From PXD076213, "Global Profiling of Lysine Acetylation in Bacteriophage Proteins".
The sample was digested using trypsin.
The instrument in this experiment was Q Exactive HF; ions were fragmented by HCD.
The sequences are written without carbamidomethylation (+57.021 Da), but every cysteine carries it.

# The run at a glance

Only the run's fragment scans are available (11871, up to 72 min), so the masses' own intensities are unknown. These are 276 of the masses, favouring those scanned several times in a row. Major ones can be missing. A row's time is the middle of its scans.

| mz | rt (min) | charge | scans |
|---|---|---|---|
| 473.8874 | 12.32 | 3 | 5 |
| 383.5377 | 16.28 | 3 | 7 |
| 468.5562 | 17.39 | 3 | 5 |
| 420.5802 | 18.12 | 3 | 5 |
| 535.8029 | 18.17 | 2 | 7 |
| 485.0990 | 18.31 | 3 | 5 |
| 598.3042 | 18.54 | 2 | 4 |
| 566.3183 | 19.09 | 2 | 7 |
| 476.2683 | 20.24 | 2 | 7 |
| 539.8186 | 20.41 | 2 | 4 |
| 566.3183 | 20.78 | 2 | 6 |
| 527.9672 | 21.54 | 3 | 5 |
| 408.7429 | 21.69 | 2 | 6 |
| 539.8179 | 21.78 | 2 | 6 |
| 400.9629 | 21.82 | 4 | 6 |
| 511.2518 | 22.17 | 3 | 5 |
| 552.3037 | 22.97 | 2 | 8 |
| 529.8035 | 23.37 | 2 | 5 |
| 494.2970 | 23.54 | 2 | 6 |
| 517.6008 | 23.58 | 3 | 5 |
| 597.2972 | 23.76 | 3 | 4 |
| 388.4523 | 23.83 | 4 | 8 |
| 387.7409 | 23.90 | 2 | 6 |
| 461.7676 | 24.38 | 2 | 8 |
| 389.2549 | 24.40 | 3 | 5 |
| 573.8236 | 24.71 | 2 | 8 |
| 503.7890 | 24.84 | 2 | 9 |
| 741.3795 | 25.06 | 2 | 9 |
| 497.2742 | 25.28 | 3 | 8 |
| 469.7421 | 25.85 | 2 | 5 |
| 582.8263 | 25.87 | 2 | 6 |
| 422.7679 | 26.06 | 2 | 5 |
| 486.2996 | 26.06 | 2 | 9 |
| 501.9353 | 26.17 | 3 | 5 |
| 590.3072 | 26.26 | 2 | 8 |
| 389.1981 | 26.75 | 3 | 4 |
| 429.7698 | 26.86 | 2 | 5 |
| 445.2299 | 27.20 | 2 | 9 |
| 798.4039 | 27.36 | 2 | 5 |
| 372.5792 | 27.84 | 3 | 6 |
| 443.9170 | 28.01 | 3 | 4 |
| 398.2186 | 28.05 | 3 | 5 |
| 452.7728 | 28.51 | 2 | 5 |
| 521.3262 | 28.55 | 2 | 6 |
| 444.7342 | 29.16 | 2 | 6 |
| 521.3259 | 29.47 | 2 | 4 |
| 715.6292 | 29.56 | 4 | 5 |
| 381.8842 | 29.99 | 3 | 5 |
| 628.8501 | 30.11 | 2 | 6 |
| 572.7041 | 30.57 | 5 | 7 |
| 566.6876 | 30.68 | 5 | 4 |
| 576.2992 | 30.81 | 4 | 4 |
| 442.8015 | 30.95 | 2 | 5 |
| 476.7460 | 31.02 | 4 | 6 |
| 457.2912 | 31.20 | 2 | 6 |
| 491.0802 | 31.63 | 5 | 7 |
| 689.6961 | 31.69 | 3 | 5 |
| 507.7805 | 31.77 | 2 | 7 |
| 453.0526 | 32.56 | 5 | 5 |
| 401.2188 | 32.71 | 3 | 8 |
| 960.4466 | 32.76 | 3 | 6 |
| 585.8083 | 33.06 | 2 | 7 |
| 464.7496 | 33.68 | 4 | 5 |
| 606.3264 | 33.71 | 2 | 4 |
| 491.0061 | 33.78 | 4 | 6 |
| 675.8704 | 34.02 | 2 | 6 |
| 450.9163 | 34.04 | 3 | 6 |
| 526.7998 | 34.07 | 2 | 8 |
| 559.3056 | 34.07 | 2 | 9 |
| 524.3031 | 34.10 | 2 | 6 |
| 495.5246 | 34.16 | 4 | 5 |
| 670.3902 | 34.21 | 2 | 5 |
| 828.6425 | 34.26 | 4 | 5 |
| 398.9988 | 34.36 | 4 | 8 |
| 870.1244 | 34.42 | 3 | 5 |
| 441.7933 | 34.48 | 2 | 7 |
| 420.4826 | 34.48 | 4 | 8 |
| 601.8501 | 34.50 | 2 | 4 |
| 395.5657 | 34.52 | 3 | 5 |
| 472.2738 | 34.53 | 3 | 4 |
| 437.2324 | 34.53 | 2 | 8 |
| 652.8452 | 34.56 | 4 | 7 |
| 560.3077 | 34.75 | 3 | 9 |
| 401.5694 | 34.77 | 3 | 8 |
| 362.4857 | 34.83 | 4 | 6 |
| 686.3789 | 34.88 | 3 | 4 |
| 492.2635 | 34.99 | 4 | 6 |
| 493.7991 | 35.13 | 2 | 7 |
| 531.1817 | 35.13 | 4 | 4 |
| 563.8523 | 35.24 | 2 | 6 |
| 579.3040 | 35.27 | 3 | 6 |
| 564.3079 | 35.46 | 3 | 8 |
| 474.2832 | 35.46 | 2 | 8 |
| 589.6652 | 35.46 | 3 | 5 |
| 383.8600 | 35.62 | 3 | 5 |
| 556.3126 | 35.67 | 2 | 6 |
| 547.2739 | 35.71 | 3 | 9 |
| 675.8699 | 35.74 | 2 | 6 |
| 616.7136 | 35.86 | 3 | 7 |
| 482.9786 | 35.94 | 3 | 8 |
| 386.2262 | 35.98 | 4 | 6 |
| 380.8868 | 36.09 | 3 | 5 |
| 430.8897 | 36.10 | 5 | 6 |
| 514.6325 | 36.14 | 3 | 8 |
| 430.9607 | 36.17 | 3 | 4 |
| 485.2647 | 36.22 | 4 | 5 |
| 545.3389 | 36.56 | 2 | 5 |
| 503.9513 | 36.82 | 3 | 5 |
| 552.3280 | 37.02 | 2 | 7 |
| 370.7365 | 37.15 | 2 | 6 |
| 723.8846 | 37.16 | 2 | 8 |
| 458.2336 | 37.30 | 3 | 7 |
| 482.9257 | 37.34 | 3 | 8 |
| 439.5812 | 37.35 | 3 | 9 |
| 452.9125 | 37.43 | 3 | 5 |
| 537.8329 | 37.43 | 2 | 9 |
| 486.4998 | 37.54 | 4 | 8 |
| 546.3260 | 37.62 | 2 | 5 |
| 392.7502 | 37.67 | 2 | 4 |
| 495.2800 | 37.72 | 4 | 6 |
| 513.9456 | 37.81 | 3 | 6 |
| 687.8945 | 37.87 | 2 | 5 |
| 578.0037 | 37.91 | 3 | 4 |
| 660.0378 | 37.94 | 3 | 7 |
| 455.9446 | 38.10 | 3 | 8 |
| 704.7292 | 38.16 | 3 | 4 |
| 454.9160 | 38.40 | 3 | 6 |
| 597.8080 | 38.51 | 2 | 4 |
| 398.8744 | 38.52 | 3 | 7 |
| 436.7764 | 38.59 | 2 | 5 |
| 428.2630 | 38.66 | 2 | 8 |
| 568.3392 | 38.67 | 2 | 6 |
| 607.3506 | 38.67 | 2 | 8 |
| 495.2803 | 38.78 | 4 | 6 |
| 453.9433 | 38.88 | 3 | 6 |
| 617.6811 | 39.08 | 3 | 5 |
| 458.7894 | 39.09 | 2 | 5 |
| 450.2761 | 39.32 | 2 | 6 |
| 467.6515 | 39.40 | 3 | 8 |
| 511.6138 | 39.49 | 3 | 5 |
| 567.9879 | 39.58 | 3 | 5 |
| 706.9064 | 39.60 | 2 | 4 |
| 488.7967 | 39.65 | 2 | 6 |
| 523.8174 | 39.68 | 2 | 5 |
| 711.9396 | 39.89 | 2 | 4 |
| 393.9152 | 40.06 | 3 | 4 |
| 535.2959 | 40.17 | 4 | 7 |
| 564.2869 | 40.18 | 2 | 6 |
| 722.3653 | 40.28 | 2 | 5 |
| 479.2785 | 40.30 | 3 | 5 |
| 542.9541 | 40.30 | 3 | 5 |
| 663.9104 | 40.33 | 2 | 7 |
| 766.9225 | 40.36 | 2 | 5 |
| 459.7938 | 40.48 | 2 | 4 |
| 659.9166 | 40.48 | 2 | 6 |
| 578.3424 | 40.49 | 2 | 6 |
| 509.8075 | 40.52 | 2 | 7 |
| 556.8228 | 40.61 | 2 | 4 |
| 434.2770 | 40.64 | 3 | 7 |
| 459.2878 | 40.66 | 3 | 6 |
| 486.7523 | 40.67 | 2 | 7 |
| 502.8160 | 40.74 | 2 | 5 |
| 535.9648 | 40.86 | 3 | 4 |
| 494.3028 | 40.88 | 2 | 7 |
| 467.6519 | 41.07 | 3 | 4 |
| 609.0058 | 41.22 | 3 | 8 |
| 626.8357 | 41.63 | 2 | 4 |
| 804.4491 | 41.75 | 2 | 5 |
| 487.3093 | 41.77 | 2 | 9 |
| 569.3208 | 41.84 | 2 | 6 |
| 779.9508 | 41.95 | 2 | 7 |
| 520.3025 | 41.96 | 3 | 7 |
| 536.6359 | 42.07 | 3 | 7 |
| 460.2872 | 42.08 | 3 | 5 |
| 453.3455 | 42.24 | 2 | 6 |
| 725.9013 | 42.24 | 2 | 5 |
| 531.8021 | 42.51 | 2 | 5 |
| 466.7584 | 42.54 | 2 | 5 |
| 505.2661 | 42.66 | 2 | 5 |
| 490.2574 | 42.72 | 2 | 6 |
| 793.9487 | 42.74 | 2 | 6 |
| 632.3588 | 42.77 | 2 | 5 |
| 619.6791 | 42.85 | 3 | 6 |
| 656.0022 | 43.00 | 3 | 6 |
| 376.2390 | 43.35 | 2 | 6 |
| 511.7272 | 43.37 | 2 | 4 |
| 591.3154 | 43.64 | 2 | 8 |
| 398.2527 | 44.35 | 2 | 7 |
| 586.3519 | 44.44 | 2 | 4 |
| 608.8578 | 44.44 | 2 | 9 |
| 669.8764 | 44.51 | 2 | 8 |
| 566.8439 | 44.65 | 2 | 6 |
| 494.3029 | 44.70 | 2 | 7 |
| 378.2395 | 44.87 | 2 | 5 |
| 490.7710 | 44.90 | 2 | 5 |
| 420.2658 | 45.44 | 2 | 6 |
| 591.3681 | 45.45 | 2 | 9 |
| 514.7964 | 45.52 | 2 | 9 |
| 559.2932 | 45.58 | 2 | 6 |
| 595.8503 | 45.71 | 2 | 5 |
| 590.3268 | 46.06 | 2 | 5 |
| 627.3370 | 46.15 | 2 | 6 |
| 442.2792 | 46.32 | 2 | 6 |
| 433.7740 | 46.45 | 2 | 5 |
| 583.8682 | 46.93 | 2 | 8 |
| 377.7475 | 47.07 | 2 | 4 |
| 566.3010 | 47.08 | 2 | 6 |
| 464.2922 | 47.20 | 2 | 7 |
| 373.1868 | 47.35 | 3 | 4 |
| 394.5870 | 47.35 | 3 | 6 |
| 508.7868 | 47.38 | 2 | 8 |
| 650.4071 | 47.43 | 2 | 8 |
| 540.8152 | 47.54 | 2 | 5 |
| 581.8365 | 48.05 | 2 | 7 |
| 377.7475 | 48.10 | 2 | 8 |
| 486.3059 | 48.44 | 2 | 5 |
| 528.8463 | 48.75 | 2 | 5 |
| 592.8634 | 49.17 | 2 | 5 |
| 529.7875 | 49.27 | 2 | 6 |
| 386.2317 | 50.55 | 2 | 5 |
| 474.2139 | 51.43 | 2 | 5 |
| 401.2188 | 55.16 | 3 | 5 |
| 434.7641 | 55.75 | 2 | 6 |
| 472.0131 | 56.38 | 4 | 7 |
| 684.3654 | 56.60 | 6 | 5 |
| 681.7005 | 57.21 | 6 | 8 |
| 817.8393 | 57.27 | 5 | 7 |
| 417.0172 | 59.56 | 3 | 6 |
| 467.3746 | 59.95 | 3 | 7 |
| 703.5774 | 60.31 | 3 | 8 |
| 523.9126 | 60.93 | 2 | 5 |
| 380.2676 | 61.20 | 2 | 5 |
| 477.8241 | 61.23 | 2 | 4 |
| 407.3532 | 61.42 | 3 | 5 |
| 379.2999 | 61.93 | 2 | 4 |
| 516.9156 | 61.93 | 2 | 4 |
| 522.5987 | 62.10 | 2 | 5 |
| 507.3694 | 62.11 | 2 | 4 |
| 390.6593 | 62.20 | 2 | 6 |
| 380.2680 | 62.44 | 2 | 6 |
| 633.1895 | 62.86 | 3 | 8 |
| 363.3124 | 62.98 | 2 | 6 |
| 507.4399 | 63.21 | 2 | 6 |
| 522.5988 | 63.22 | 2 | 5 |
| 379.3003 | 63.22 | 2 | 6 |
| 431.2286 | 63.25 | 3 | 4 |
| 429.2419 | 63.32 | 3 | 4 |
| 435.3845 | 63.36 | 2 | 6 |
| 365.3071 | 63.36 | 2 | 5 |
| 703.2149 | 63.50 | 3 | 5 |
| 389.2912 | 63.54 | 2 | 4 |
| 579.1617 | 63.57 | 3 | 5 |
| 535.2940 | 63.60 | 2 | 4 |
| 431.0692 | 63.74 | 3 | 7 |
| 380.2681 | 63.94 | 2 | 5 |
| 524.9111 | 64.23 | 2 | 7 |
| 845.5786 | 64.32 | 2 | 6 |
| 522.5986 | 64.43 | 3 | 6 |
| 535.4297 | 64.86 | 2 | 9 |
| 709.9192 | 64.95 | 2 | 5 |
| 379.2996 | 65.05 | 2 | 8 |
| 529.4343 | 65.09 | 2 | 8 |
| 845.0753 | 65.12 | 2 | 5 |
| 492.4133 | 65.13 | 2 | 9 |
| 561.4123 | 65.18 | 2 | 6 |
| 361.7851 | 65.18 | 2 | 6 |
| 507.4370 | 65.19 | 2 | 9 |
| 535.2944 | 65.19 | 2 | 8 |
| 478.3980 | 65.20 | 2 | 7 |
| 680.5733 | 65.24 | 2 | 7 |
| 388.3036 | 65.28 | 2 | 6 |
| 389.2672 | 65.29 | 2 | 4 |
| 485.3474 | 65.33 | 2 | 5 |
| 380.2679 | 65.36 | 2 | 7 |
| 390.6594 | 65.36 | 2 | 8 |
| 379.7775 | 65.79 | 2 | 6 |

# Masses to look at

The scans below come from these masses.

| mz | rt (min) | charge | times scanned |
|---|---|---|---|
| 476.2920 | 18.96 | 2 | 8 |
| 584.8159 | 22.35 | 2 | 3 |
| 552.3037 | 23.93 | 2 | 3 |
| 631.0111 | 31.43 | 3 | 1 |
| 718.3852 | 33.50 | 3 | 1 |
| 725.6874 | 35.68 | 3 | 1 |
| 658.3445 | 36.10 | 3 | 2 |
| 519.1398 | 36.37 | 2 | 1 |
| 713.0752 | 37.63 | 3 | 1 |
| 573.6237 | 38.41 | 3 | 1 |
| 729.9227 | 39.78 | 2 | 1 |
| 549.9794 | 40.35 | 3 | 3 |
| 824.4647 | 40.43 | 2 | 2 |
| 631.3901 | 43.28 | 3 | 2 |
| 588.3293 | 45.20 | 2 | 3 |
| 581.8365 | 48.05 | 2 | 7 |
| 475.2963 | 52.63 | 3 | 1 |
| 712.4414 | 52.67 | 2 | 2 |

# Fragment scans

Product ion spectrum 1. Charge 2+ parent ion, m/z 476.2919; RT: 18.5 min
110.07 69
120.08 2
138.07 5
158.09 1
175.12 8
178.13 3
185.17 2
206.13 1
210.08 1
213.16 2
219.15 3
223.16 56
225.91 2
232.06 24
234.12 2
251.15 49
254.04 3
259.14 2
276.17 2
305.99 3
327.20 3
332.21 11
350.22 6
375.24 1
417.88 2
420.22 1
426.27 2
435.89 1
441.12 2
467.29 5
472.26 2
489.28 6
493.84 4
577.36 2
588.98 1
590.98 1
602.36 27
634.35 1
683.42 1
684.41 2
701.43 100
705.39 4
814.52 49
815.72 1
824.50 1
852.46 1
Ion assignments: 175.12: y1, 276.17: y2, 375.24: y3, 489.28: y4, 602.36: y5, 701.43: y6, 814.52: y7, 251.15: b2, 350.22: b3, 158.09: y1-NH3, 259.14: y2-NH3, 472.26: y4-NH3, 683.42: y6-H2O, 684.41: y6-NH3, 332.21: b3-H2O, 223.16: a2, 467.29: prec-H2O^2+, 185.17: int LV-CO, 213.16: int LV, 327.20: int VIN, 426.27: int VINV, 110.07: immonium H
Likeliest peptide: HLVINVTR - confident, 99%
Likely co-fragmented peptide: VFATITGSR (2+), giving 420.22: y4, 634.35: y6, 705.39: y7, 852.46: y8

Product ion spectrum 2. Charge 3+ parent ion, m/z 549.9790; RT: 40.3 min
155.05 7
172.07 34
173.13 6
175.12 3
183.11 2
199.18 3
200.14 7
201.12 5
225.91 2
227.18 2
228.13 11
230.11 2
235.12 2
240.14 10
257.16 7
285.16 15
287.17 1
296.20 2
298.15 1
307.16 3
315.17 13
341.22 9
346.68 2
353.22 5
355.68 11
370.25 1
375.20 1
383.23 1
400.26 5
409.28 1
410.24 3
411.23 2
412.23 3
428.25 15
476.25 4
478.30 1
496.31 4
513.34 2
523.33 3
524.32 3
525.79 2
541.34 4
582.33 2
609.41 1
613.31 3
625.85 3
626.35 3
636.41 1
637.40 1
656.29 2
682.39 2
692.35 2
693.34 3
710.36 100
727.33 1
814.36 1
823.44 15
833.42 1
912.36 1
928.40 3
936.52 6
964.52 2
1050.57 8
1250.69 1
Ion assignments: 175.12: y1, 375.20: y3, 476.25: y4, 613.31: y5, 307.16: y5^2+, 710.36: y6, 355.68: y6^2+, 823.44: y7, 412.23: y7^2+, 936.52: y8, 1050.57: y9, 525.79: y9^2+, 582.33: y10^2+, 1250.69: y11, 625.85: y11^2+, 682.39: y12^2+, 172.07: b2, 285.16: b3, 230.11: y4-NH3^2+, 298.15: y5-H2O^2+, 692.35: y6-H2O, 693.34: y6-NH3, 346.68: y6-H2O^2+, 155.05: b2-NH3, 257.16: a3, 173.13: int LS-CO, 183.11: int LS-H2O, 199.18: int IL-CO, 200.14: int NI-CO, 201.12: int LS, 227.18: int IL, 228.13: int NI, 235.12: int PH, 315.17: int SLN, 341.22: int NIL, 428.25: int NILS, 626.35: y11^2+ M+1
Likeliest peptide: GNILSLNLIPHTAER - confident, 99%

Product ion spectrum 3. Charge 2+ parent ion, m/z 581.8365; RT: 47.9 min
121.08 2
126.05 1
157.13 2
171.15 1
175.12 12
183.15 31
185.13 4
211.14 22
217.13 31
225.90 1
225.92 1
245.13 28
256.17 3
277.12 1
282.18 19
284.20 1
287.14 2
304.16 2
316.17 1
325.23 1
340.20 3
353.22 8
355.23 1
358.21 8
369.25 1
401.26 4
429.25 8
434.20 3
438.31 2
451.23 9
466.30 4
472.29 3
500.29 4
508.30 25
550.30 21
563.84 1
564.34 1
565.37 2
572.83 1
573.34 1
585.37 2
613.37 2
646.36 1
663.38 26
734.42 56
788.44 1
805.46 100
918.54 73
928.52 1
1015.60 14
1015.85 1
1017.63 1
Ion assignments: 175.12: y1, 304.16: y2, 451.23: y3, 550.30: y4, 663.38: y5, 734.42: y6, 805.46: y7, 918.54: y8, 1015.60: y9, 508.30: y9^2+, 245.13: b2, 358.21: b3, 429.25: b4, 500.29: b5, 613.37: b6, 287.14: y2-NH3, 434.20: y3-NH3, 646.36: y5-NH3, 788.44: y7-NH3, 340.20: b3-H2O, 217.13: a2, 401.26: a4, 472.29: a5, 585.37: a6, 572.83: prec-H2O^2+, 157.13: int LA-CO, 183.15: int PL-CO, 185.13: int LA, 211.14: int PL, 256.17: int LAA, 277.12: int FE, 282.18: int PLA, 284.20: int ALV, 353.22: int PLAA, 355.23: int AALV, 369.25: int LAAL, 466.30: int PLAAL, 565.37: int PLAALV, 573.34: prec-H2O^2+ M+1
Likeliest peptide: FPLAALVFER - confident, 99%

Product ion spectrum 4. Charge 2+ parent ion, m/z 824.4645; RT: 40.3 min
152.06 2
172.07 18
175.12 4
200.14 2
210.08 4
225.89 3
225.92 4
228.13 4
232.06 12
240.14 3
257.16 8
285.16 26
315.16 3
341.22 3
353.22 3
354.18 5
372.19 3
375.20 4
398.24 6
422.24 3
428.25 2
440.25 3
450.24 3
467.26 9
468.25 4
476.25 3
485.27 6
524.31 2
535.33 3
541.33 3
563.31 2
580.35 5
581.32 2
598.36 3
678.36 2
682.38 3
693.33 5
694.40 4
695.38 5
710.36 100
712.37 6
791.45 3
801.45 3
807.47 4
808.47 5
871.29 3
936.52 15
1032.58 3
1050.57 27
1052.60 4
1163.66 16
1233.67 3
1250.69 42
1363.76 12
Same neutral mass as scan 2, in a different charge state and at about the same time. Shared peaks include that scan's y1, y3, y4, y6, y8, y9, y11 and y12^2+.
Ion assignments: 175.12: y1, 375.20: y3, 476.25: y4, 710.36: y6, 936.52: y8, 1050.57: y9, 1163.66: y10, 1250.69: y11, 1363.76: y12, 682.38: y12^2+, 172.07: b2, 285.16: b3, 398.24: b4, 485.27: b5, 598.36: b6, 693.33: y6-NH3, 1032.58: y9-H2O, 1233.67: y11-NH3, 467.26: b5-H2O, 468.25: b5-NH3, 580.35: b6-H2O, 695.38: b7-NH3, 807.47: b8-H2O, 808.47: b8-NH3, 257.16: a3, 200.14: int NI-CO, 228.13: int NI, 341.22: int NIL
Likeliest peptide: GNILSLNLIPHTAER - confident, 99%

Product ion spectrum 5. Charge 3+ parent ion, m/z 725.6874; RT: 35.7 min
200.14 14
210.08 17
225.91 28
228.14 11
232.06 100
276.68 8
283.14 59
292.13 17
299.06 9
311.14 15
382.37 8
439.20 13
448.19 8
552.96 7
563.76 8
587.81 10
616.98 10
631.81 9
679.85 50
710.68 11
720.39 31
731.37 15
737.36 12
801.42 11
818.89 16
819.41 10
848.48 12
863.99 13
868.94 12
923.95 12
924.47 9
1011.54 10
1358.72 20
Ion assignments: 720.39: y6, 848.48: y7, 1011.54: y8, 587.81: y9^2+, 1358.72: y11, 679.85: y11^2+, 737.36: y12^2+, 818.89: y13^2+, 311.14: b2, 439.20: b3, 923.95: y15-NH3^2+, 283.14: a2, 200.14: int QV-CO, 228.14: int QV
Likeliest peptide: FYQVYDPSYYKPEYAIK via the M+1 peak - confident, 98%

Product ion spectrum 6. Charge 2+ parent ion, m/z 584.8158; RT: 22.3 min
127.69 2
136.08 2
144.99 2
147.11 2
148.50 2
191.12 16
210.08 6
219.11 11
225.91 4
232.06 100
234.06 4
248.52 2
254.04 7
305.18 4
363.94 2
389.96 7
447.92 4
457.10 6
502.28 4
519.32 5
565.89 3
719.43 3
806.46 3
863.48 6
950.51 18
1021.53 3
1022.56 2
Ion assignments: 147.11: y1, 305.18: y3, 519.32: y5, 719.43: y7, 806.46: y8, 863.48: y9, 950.51: y10, 219.11: b2, 502.28: y5-NH3, 191.12: a2
Likeliest peptide: FASGSSITLSAK - confident, 99%

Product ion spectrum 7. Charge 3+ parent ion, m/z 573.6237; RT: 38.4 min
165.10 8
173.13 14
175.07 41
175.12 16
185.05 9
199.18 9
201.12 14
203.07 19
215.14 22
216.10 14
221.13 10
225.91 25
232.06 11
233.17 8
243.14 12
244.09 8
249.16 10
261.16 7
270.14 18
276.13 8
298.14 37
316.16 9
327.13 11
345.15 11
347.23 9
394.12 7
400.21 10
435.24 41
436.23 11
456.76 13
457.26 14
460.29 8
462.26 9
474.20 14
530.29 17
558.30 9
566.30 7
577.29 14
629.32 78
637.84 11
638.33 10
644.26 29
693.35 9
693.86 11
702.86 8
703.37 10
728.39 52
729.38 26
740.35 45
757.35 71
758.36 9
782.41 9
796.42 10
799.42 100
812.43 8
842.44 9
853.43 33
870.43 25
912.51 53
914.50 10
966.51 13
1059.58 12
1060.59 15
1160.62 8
Ion assignments: 175.12: y1, 435.24: y3, 629.32: y5, 728.39: y6, 799.42: y7, 400.21: y7^2+, 912.51: y8, 456.76: y8^2+, 1059.58: y9, 530.29: y9^2+, 1160.62: y10, 637.84: y11^2+, 203.07: b2, 316.16: b3, 693.35: y12-H2O^2+, 185.05: b2-H2O, 298.14: b3-H2O, 175.07: a2, 173.13: int SL-CO, 201.12: int SL, 215.14: int LE-CO, 216.10: int NT, 243.14: int LE, 244.09: int EN, 457.26: y8^2+ M+1, 693.86: y12-H2O^2+ M+1
Likeliest peptide: DSLENTFLAVGHPYR - confident, 99%

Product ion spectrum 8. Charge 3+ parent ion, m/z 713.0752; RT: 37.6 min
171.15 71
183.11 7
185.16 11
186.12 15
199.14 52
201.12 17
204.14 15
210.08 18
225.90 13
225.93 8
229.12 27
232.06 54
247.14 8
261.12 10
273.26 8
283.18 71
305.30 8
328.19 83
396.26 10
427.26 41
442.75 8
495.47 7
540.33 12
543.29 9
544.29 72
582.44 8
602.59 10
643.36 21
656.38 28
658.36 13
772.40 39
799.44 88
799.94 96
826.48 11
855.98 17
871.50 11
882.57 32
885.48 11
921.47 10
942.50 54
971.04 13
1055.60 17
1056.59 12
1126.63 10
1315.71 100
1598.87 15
Ion assignments: 544.29: y5, 643.36: y6, 772.40: y7, 885.48: y8, 942.50: y9, 1055.60: y10, 1315.71: y12, 658.36: y12^2+, 799.44: y15^2+, 855.98: y16^2+, 199.14: b2, 328.19: b3, 427.26: b4, 171.15: a2, 186.12: int GK, 201.12: int VE-CO, 229.12: int VE, 261.12: int PY, 283.18: int PGK, 396.26: int IPGK, 656.38: int PGKPYI, 799.94: y15^2+ M+1
Likeliest peptide: VVEVIPGKPYIGIEVPNSAR - confident, 99%

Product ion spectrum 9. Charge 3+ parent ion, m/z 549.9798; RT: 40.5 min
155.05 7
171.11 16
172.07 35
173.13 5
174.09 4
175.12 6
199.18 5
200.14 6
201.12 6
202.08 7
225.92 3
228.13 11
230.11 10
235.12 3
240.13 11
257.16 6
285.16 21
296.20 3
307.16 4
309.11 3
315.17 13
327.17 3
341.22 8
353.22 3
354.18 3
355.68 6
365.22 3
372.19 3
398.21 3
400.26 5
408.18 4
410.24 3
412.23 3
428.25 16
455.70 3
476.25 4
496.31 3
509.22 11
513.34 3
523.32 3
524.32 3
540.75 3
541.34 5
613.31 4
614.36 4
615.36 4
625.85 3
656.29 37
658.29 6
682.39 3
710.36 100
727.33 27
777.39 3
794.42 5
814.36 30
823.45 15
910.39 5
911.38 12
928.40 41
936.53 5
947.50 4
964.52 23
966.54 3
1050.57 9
Same precursor as scan 2 and at about the same time. Recurring here: that scan's y6, y6^2+, y7, y7^2+, y8, y9, y11^2+ and y12^2+.
Ion assignments: 175.12: y1, 476.25: y4, 613.31: y5, 307.16: y5^2+, 710.36: y6, 355.68: y6^2+, 823.45: y7, 412.23: y7^2+, 936.53: y8, 1050.57: y9, 625.85: y11^2+, 682.39: y12^2+, 172.07: b2, 285.16: b3, 230.11: y4-NH3^2+, 155.05: b2-NH3, 257.16: a3, 315.17: int SLN, 341.22: int NIL, 428.25: int NILS
Likeliest peptide: GNILSLNLIPHTAER - confident, 99%

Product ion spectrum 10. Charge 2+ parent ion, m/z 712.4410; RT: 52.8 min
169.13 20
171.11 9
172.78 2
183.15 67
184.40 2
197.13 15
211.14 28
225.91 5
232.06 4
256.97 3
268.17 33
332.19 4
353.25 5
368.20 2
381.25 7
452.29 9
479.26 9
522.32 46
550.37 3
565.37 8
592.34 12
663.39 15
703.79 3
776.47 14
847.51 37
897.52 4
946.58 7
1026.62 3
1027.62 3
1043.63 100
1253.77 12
Ion assignments: 332.19: y3, 479.26: y4, 592.34: y5, 663.39: y6, 776.47: y7, 847.51: y8, 946.58: y9, 1043.63: y10, 522.32: y10^2+, 1253.77: y12, 171.11: b2, 268.17: b3, 381.25: b4, 353.25: a4, 169.13: int VP-CO, 183.15: int PI-CO, 197.13: int VP, 211.14: int PI, 452.29: int PVALA, 565.37: int PVALAL
Likeliest peptide: AVPIPVALALFNAK - confident, 99%

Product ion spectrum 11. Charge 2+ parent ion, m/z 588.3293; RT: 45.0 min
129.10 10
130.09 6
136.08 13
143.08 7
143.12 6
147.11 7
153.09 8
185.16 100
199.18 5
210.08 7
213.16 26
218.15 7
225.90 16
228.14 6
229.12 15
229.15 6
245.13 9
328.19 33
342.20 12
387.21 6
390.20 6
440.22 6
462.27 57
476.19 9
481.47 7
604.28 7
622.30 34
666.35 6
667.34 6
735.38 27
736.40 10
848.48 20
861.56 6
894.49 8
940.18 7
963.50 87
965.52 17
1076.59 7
Ion assignments: 147.11: y1, 218.15: y2, 462.27: y4, 622.30: y5, 848.48: y7, 963.50: y8, 1076.59: y9, 213.16: b2, 328.19: b3, 129.10: y1-H2O, 130.09: y1-NH3, 185.16: a2, 229.12: int ID, 245.13: int PF, 342.20: int IDL, 387.21: int LLC, 476.19: int CPFA
Likeliest peptide: VIDLLCPFAK - confident, 99%

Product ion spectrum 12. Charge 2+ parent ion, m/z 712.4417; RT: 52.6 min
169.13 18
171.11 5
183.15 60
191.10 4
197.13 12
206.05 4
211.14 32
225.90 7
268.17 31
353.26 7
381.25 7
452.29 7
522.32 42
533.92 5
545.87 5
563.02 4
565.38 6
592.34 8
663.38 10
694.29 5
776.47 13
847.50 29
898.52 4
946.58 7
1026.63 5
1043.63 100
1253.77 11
Same precursor as scan 10 and at about the same time. Recurring here: scan 10's y5, y6, y7, y8, y9, y10, y10^2+ and y12.
Ion assignments: 592.34: y5, 663.38: y6, 776.47: y7, 847.50: y8, 946.58: y9, 1043.63: y10, 522.32: y10^2+, 1253.77: y12, 171.11: b2, 268.17: b3, 381.25: b4, 353.26: a4, 169.13: int VP-CO, 183.15: int PI-CO, 197.13: int VP, 211.14: int PI, 452.29: int PVALA
Likeliest peptide: AVPIPVALALFNAK - confident, 99%

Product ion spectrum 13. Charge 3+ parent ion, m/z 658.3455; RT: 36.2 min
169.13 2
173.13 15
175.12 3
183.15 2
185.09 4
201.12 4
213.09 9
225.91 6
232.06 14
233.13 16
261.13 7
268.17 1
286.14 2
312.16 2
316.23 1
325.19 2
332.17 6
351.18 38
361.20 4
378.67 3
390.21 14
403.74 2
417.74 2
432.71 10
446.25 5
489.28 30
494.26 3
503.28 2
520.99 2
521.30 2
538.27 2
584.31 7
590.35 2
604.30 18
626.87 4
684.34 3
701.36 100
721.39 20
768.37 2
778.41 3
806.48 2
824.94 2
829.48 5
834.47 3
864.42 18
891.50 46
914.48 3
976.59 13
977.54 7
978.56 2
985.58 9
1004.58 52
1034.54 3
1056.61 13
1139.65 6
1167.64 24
Ion assignments: no assignments
Likeliest peptide: no reliable match

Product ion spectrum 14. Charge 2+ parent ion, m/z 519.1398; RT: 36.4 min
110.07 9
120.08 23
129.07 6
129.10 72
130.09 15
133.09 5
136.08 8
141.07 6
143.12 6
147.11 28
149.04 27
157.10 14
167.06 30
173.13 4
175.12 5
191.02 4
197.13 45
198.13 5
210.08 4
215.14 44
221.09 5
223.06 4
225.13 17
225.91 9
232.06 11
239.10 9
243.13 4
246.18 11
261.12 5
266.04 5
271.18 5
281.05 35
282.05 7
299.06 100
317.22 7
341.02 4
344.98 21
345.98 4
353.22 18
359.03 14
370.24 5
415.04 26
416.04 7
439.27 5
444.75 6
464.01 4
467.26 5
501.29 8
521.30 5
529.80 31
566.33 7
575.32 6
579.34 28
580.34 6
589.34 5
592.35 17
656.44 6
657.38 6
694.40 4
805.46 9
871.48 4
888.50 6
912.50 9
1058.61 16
Ion assignments: no assignments
Likeliest peptide: unknown

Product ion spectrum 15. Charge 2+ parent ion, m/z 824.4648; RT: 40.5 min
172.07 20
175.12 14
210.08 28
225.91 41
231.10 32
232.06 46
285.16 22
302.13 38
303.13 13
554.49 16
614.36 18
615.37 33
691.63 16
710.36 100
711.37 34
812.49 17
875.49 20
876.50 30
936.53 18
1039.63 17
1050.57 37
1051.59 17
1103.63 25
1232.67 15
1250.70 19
The same neutral mass as scan 2, in a different charge state and at about the same time. Shared peaks include scan 2's b2, b3, y1, y6, y8 and y9.
Ion assignments: 175.12: y1, 710.36: y6, 936.53: y8, 1050.57: y9, 172.07: b2, 285.16: b3, 302.13: int TAE
Likeliest peptide: GNILSLNLIPHTAER - confident, 99%

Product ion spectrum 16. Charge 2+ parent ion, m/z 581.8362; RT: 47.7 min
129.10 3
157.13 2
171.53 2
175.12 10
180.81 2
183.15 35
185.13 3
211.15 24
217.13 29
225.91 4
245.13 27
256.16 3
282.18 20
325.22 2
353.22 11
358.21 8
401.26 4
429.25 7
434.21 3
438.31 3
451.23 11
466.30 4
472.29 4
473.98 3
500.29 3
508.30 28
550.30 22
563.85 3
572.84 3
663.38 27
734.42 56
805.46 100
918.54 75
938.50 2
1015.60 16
The same precursor as scan 3 and at about the same time. The peaks in common include scan 3's y1, y4, y5, y6, y7, y8, y9 and y9^2+.
Ion assignments: 175.12: y1, 550.30: y4, 663.38: y5, 734.42: y6, 805.46: y7, 918.54: y8, 1015.60: y9, 508.30: y9^2+, 245.13: b2, 358.21: b3, 429.25: b4, 500.29: b5, 434.21: y3-NH3, 217.13: a2, 401.26: a4, 157.13: int LA-CO, 183.15: int PL-CO, 185.13: int LA, 211.15: int PL, 256.16: int LAA, 282.18: int PLA, 353.22: int PLAA, 466.30: int PLAAL
Likeliest peptide: FPLAALVFER - confident, 99%

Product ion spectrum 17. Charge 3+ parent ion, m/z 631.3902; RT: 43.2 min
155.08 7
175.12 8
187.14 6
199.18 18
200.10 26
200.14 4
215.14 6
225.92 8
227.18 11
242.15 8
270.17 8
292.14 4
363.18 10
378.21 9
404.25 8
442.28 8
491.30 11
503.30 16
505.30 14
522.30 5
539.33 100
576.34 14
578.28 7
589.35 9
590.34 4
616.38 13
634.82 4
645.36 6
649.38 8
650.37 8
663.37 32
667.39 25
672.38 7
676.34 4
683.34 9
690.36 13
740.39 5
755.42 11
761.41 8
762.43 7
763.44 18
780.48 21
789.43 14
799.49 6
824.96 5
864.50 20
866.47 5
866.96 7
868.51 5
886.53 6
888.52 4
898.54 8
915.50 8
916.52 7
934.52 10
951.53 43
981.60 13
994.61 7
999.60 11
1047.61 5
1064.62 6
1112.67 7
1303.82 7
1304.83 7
Ion assignments: 175.12: y1, 442.28: y4, 539.33: y5, 270.17: y5^2+, 667.39: y6, 780.48: y7, 994.61: y9, 1303.82: y12, 227.18: b2, 589.35: b6, 799.49: b8, 898.54: b9, 999.60: b10, 1112.67: b11, 522.30: y5-NH3, 650.37: y6-NH3, 763.44: y7-NH3, 981.60: b10-H2O, 491.30: b10-H2O^2+, 199.18: a2, 155.08: int PG, 187.14: int TL-CO, 215.14: int TL, 242.15: int LQ, 292.14: int PGH, 363.18: int PGHA, 1304.83: y12 M+1
Likeliest peptide: ILPGHAPLVTLLQPGPIR - confident, 99%

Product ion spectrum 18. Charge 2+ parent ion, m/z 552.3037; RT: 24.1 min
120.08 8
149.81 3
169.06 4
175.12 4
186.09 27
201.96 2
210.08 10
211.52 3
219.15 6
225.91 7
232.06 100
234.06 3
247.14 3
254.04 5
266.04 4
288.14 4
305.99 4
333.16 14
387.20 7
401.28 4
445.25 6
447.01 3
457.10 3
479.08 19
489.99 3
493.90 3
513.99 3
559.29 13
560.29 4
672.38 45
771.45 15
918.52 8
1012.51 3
Ion assignments: 175.12: y1, 445.25: y4, 559.29: y5, 672.38: y6, 771.45: y7, 918.52: y8, 186.09: b2, 333.16: b3, 169.06: b2-NH3, 219.15: int FV-CO, 247.14: int FV, 120.08: immonium F
Likeliest peptide: ANFVLNAQAR - confident, 99%

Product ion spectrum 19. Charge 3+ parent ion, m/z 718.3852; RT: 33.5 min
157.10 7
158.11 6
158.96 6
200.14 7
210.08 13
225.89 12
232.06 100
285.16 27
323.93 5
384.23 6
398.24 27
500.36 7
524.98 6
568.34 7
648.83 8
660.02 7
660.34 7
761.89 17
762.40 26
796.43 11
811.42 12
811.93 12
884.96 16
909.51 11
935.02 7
Ion assignments: 398.24: y4, 568.34: y6, 796.43: y8, 909.51: y9, 761.89: y14^2+, 811.42: y15^2+, 884.96: y16^2+, 157.10: b2, 285.16: b3, 762.40: y14^2+ M+1
Likeliest peptide: GVQVFVYGQQHLNNGLPGPK via the M+1 peak - fairly confident, 90%

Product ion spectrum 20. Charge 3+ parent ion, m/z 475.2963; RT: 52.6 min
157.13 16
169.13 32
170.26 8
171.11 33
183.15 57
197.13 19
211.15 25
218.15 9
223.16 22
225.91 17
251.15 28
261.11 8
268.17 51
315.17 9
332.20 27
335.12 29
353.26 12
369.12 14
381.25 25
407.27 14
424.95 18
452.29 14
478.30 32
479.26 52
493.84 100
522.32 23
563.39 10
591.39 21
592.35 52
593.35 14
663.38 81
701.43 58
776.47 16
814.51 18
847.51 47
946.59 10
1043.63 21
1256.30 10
Same neutral mass as scan 10, in a different charge state and at about the same time. Shared peaks include scan 10's y3, y4, y5, y6, y7, y8, y10 and y10^2+.
Ion assignments: 218.15: y2, 332.20: y3, 479.26: y4, 592.35: y5, 663.38: y6, 776.47: y7, 847.51: y8, 1043.63: y10, 522.32: y10^2+, 171.11: b2, 268.17: b3, 381.25: b4, 478.30: b5, 315.17: y3-NH3, 814.51: b9-H2O, 353.26: a4, 169.13: int VP-CO, 183.15: int PI-CO, 197.13: int VP, 211.15: int PI, 407.27: int VPIP, 452.29: int PVALA, 591.39: int PIPVAL
Likeliest peptide: AVPIPVALALFNAK - confident, 99%

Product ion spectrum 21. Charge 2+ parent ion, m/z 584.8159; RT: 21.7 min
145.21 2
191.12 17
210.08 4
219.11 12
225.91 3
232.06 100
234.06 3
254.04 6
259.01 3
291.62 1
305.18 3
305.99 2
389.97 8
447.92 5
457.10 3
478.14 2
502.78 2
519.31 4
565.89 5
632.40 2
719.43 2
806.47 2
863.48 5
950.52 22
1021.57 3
The same precursor as scan 6. Shared peaks include that scan's b2, y3, y5, y7, y8, y9 and y10.
Ion assignments: 305.18: y3, 519.31: y5, 632.40: y6, 719.43: y7, 806.47: y8, 863.48: y9, 950.52: y10, 1021.57: y11, 219.11: b2, 191.12: a2
Likeliest peptide: FASGSSITLSAK - confident, 99%

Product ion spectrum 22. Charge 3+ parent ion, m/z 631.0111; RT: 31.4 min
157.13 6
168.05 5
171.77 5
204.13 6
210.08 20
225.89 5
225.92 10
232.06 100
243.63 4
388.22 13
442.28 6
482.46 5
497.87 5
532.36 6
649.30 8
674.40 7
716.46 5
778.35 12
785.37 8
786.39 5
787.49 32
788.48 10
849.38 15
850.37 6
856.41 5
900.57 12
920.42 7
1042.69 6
Ion assignments: 204.13: y2, 388.22: y4, 649.30: y6, 778.35: y7, 849.38: y8, 920.42: y9, 716.46: b7, 787.49: b8, 900.57: b9
Likeliest peptide: LPIHVVGAIAAAENM[Oxidation]PSGK - confident, 99%

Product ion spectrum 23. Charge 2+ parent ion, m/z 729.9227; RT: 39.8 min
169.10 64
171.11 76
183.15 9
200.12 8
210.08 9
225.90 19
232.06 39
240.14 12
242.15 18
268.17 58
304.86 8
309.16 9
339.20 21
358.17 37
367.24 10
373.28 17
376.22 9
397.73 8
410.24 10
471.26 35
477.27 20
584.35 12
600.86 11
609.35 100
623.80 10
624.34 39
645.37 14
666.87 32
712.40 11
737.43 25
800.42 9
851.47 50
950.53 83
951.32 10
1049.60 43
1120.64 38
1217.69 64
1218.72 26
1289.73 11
Ion assignments: 376.22: y3, 477.27: y4, 624.34: y5, 737.43: y6, 851.47: y7, 950.53: y8, 1049.60: y9, 1120.64: y10, 1217.69: y11, 609.35: y11^2+, 171.11: b2, 242.15: b3, 339.20: b4, 410.24: b5, 169.10: int AP, 240.14: int AAP, 268.17: int PAV
Likeliest peptide: VAAPAVVNIFTTQK - confident, 99%

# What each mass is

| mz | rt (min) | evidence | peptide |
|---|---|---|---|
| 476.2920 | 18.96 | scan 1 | HLVINVTR |
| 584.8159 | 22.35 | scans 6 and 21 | FASGSSITLSAK |
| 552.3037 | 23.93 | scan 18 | ANFVLNAQAR |
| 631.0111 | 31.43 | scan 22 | LPIHVVGAIAAAENM[Oxidation]PSGK |
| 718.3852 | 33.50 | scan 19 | GVQVFVYGQQHLNNGLPGPK via the M+1 peak |
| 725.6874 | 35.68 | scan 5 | FYQVYDPSYYKPEYAIK via the M+1 peak |
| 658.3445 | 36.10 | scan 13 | unknown |
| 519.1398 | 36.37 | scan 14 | unknown |
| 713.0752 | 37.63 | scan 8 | VVEVIPGKPYIGIEVPNSAR |
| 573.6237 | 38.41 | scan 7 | DSLENTFLAVGHPYR |
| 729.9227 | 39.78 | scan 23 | VAAPAVVNIFTTQK |
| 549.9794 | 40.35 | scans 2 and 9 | GNILSLNLIPHTAER |
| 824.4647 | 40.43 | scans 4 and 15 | GNILSLNLIPHTAER |
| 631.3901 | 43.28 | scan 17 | ILPGHAPLVTLLQPGPIR |
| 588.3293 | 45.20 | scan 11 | VIDLLCPFAK |
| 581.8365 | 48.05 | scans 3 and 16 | FPLAALVFER |
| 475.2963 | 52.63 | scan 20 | AVPIPVALALFNAK |
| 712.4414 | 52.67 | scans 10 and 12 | AVPIPVALALFNAK |